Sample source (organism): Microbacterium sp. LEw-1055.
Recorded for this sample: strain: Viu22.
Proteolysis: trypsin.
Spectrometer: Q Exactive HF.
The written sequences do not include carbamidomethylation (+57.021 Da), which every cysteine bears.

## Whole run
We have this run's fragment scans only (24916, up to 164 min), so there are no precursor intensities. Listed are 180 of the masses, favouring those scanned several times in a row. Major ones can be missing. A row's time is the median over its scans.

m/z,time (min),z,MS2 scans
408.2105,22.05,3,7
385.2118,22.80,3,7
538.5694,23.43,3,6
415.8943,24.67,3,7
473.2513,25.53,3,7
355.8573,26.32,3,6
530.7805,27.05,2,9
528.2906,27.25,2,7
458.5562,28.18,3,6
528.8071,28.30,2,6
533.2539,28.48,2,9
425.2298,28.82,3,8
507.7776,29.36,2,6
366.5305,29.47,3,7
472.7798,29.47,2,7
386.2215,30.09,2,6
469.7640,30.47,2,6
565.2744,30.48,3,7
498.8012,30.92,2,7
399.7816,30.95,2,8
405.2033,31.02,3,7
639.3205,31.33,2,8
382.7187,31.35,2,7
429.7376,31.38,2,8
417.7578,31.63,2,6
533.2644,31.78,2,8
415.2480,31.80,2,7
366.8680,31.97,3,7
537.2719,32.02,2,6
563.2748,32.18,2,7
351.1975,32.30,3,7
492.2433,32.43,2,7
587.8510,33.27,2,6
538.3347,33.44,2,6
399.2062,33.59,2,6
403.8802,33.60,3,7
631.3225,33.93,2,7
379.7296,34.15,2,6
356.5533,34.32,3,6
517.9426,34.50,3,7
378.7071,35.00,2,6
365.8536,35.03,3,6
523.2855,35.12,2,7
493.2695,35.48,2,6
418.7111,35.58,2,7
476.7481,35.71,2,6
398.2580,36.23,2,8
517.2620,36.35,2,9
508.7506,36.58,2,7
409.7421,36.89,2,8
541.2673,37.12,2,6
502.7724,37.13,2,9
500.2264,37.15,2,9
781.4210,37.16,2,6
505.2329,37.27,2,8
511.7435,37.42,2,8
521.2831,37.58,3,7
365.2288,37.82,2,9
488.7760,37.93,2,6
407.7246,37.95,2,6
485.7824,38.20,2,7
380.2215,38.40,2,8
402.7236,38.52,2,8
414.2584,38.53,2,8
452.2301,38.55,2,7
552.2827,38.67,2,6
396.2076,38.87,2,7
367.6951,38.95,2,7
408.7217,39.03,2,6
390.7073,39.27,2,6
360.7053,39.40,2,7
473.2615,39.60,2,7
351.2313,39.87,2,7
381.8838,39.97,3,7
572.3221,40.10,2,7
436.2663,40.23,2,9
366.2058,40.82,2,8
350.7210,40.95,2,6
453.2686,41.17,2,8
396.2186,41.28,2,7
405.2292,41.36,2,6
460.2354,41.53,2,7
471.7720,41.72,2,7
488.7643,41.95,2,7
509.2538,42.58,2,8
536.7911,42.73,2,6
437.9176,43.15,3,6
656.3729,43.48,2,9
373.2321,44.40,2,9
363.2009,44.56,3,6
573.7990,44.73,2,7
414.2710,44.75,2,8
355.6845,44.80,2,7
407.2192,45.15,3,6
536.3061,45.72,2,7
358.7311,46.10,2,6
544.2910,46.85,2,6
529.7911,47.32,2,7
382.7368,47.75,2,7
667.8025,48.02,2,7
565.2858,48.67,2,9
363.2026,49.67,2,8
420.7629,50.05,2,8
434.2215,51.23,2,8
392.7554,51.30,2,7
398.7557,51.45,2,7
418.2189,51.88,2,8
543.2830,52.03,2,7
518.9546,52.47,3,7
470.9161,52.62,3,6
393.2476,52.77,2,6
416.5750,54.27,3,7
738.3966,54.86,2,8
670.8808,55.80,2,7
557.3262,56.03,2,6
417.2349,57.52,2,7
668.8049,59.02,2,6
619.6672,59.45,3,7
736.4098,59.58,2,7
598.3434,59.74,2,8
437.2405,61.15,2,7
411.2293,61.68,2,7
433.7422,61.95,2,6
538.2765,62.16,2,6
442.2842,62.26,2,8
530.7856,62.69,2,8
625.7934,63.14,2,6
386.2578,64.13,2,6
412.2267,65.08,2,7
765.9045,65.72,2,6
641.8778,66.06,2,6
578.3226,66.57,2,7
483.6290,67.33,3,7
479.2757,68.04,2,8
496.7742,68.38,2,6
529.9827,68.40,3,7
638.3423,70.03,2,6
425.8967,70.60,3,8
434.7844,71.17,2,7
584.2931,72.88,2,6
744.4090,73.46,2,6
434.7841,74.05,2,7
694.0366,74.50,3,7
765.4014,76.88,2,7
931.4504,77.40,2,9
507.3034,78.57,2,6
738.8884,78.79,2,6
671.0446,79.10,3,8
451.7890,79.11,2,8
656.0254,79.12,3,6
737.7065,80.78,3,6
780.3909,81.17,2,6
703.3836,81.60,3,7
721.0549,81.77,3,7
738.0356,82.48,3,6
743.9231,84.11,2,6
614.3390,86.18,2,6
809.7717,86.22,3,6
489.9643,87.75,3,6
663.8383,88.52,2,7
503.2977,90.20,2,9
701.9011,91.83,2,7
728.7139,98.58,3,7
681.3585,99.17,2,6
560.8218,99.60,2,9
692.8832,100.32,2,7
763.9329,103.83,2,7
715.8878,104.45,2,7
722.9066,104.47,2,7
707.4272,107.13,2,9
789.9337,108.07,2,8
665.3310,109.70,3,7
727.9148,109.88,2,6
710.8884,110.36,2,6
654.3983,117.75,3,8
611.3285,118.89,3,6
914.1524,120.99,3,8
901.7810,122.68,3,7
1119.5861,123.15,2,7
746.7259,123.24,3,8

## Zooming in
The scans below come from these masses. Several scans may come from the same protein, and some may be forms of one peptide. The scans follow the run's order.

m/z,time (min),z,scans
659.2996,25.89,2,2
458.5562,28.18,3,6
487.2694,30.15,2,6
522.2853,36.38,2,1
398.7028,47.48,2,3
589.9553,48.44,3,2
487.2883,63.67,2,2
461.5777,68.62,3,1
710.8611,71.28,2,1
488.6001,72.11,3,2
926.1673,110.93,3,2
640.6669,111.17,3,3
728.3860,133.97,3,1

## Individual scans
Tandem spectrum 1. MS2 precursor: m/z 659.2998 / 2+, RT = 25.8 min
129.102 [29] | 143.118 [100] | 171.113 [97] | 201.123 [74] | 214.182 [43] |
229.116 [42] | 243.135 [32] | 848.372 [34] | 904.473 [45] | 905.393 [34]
Likeliest peptide: VESPGADDDGTVR
Posterior probability: 0.90
Runners-up: none close
Ion assignments: a2 201.123; b2 229.116; y9 905.393; y8 848.372

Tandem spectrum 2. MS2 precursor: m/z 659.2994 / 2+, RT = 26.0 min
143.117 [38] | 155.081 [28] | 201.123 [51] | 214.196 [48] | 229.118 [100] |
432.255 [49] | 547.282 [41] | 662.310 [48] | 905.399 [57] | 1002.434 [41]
Likeliest peptide: VESPGADDDGTVR
Posterior probability: 0.99
Runners-up: none close
Ion assignments: b2 229.118; y9 905.399; a2 201.123; y4 432.255; y6 662.310; y5 547.282; int. PG 155.081

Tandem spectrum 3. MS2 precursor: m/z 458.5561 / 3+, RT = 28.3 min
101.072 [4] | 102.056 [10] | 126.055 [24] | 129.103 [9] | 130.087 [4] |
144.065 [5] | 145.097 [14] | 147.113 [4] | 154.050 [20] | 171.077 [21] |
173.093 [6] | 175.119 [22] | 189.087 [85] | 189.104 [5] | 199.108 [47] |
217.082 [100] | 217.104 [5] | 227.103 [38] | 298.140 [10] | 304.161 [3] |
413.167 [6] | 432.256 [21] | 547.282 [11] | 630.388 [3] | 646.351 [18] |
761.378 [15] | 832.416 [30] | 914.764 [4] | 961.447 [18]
Likeliest peptide: SEVPEADVDKER
Posterior probability: 0.99
Runners-up: none close
Ion assignments: b2 217.082; a2 189.087; int. PE-CO 199.108; int. PE 227.103; y7 832.416; y1 175.119; y3 432.256; y5 646.351; y6 761.378; y4 547.282; b3-H2O 298.140; imm. E 102.056; int. PEAD 413.167; y2 304.161

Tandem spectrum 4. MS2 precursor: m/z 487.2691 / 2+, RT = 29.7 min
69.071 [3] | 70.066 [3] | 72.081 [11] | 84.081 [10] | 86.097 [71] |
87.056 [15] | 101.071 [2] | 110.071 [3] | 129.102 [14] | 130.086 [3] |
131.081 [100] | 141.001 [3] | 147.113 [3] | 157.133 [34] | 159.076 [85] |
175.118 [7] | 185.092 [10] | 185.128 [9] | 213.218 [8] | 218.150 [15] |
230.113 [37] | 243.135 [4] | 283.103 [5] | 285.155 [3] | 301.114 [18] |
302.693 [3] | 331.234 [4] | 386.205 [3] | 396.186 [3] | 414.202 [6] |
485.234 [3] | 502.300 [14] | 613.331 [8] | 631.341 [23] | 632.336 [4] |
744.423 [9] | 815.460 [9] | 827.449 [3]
Likeliest peptide: SAAIEGNIAK
Posterior probability: 0.99
Runners-up: none close
Ion assignments: a2 131.081; b2 159.076; imm. L/I 86.097; b3 230.113; int. AI-CO 157.133; y6 631.341; int. EGN 301.114; y2 218.150; imm. N 87.056; y1-H2O 129.102; y5 502.300; imm. K-NH3 84.081; int. AI 185.128; y7 744.423; y8 815.460; y6-H2O 613.331; int. EGN-H2O 283.103; int. IE 243.135; y3 331.234; y1-NH3 130.086; int. GNI 285.155; y1 147.113

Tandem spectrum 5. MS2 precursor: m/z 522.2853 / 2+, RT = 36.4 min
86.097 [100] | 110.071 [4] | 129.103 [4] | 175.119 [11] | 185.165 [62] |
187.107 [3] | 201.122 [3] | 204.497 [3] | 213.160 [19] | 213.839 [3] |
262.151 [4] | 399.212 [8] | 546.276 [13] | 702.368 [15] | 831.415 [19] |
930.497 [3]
Likeliest peptide: IVEGVFHSR
Posterior probability: 0.99
Runners-up: none close
Ion assignments: imm. L/I 86.097; a2 185.165; y7 831.415; b2 213.160; y6 702.368; y4 546.276; y1 175.119; y3 399.212; imm. H 110.071; y2 262.151; y8 930.497

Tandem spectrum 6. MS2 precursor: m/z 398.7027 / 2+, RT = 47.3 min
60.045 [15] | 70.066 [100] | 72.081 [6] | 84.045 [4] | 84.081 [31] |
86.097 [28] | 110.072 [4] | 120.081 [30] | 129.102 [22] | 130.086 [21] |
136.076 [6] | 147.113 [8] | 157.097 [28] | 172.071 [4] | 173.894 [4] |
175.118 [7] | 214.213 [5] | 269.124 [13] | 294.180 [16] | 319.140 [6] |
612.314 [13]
Likeliest peptide: SPGNFFK
Posterior probability: 0.95
Runners-up: none close
Ion assignments: imm. P 70.066; imm. K-NH3 84.081; imm. F 120.081; a2 157.097; y1-H2O 129.102; y1-NH3 130.086; y2 294.180; a1 60.045; int. PGN 269.124; y5 612.314; y1 147.113; int. GNF 319.140; int. GN 172.071

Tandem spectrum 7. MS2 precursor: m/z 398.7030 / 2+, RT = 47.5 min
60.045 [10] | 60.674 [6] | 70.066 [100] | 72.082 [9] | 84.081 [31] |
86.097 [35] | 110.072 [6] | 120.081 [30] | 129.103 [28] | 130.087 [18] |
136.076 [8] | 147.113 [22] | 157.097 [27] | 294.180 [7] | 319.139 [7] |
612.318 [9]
The same precursor as scan 6 and at about the same time. Shared peaks include that scan's y1, y2 and y5.
Likeliest peptide: SPGNFFK
Posterior probability: 0.98
Runners-up: none close
Ion assignments: imm. P 70.066; imm. K-NH3 84.081; imm. F 120.081; y1-H2O 129.103; a2 157.097; y1 147.113; y1-NH3 130.087; a1 60.045; y5 612.318; int. GNF 319.139; y2 294.180

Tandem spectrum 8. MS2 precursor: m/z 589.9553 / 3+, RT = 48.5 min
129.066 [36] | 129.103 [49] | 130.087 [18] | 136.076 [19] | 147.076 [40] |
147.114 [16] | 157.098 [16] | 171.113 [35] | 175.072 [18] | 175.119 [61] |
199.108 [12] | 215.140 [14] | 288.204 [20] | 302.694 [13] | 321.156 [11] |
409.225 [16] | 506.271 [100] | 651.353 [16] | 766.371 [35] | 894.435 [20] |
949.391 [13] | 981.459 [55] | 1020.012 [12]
Likeliest peptide: SSDTETRGDVTLPAYR
Posterior probability: 0.90
Runners-up: none close
Ion assignments: y4 506.271; y1 175.119; a2 147.076; imm. Y 136.076; b2 175.072; y3 409.225; int. TL 215.140; b9 949.391; y2-NH3 321.156

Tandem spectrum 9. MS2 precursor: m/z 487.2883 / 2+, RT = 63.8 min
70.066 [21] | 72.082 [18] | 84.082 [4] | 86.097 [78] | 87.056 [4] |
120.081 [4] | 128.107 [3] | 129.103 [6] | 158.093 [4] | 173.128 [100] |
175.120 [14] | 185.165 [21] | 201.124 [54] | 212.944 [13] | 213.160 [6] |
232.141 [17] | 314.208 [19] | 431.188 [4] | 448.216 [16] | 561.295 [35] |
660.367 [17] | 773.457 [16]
Likeliest peptide: SILVLSEGR
Posterior probability: 0.99
Runners-up: none close
Ion assignments: a2 173.128; imm. L/I 86.097; b2 201.124; y5 561.295; int. LV-CO 185.165; b3 314.208; imm. V 72.082; y2 232.141; y6 660.367; y4 448.216; y7 773.457; y1 175.120; int. LV 213.160; y4-NH3 431.188; y1-NH3 158.093

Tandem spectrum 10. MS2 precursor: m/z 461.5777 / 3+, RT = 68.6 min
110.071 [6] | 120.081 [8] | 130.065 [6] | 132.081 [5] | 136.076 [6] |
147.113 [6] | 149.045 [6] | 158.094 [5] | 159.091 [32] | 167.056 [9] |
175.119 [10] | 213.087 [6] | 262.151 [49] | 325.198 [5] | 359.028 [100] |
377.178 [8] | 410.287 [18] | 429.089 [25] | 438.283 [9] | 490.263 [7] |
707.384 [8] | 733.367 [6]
Likeliest peptide: RPALPDGWLDSR
Posterior probability: 0.99
Runners-up: none close
Ion assignments: y2 262.151; imm. W 159.091; a4 410.287; y1 175.119; b4 438.283; b7 707.384; y3 377.178; y4 490.263; int. PD 213.087; y6 733.367; b3 325.198; y1-NH3 158.094

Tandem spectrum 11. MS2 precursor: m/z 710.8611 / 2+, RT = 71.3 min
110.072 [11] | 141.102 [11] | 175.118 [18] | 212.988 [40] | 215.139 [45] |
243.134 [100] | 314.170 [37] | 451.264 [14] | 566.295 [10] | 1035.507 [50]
Likeliest peptide: LEAAPASVDDYIR picked at isotope +1
Posterior probability: 0.99
Runners-up: none close
Ion assignments: b2 243.134; y9 1035.507; a2 215.139; b3 314.170; y1 175.118; y3 451.264; y4 566.295

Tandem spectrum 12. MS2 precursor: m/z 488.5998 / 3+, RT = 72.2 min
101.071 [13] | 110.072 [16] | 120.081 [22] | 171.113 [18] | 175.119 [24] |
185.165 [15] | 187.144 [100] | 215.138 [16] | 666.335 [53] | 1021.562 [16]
Likeliest peptide: TLVEELLPQHER
Posterior probability: 0.90
Runners-up: none close
Ion assignments: a2 187.144; y5 666.335; y1 175.119; imm. H 110.072; b2 215.138; y8 1021.562; imm. Q 101.071

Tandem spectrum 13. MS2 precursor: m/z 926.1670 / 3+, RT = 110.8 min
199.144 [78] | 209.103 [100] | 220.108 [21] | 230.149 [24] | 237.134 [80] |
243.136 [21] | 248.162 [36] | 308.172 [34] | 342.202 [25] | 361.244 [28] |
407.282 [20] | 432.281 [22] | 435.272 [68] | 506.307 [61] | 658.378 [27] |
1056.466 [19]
Likeliest peptide: VVVHAPADESRDAVDAITAVASAVALTK
Posterior probability: 0.60
Runners-up: none close
Ion assignments: int. HA 209.103; int. VH 237.134; b2 199.144; b4 435.272; b5 506.307; y2 248.162; int. VHA 308.172; y3 361.244; y2-H2O 230.149; y4 432.281

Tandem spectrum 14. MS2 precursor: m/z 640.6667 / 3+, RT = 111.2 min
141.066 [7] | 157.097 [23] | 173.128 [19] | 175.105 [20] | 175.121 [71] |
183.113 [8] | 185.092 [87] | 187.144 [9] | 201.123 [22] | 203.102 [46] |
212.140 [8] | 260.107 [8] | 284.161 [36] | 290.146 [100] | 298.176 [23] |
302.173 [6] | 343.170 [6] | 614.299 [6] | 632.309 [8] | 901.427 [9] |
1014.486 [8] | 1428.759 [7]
Likeliest peptide: TTVTTLLGMALADARDDR
Posterior probability: 0.90
Runners-up: none close
Ion assignments: y2 290.146; b2-H2O 185.092; y1 175.121; b2 203.102; b3-H2O 284.161; int. TV 201.123; a2 175.105; int. TV-CO 173.128; y5 632.309; int. TV-H2O 183.113; int. GMA 260.107; int. DAR 343.170; y5-H2O 614.299; b3 302.173

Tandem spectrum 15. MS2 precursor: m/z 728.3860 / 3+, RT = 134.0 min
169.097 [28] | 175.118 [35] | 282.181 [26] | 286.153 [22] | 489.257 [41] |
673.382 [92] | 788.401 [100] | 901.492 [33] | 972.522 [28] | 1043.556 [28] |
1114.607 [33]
Likeliest peptide: VSDPALATGGTVAAALDALWQR
Posterior probability: 0.90
Runners-up: none close
Ion assignments: y6 788.401; y5 673.382; y3 489.257; y1 175.118; y7 901.492; y10 1114.607; b2-H2O 169.097; y9 1043.556; y8 972.522; int. PAL 282.181; y2-NH3 286.153

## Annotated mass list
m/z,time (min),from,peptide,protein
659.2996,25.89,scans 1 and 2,VESPGADDDGTVR,-
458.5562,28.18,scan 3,SEVPEADVDKER,-
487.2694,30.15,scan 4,SAAIEGNIAK,F0F1 ATP synthase subunit B (A0ACD4B1V9)
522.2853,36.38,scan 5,IVEGVFHSR,-
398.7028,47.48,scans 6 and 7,SPGNFFK,-
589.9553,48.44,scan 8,SSDTETRGDVTLPAYR,-
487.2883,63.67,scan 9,SILVLSEGR,-
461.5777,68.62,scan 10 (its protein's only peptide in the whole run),RPALPDGWLDSR,tRNA-dihydrouridine synthase (A0A147FBU2) (rests on one peptide)
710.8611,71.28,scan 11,LEAAPASVDDYIR picked at isotope +1,-
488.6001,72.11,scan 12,TLVEELLPQHER,-
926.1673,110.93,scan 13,VVVHAPADESRDAVDAITAVASAVALTK (uncertain),-
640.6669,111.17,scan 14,TTVTTLLGMALADARDDR,-
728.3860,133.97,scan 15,VSDPALATGGTVAAALDALWQR,-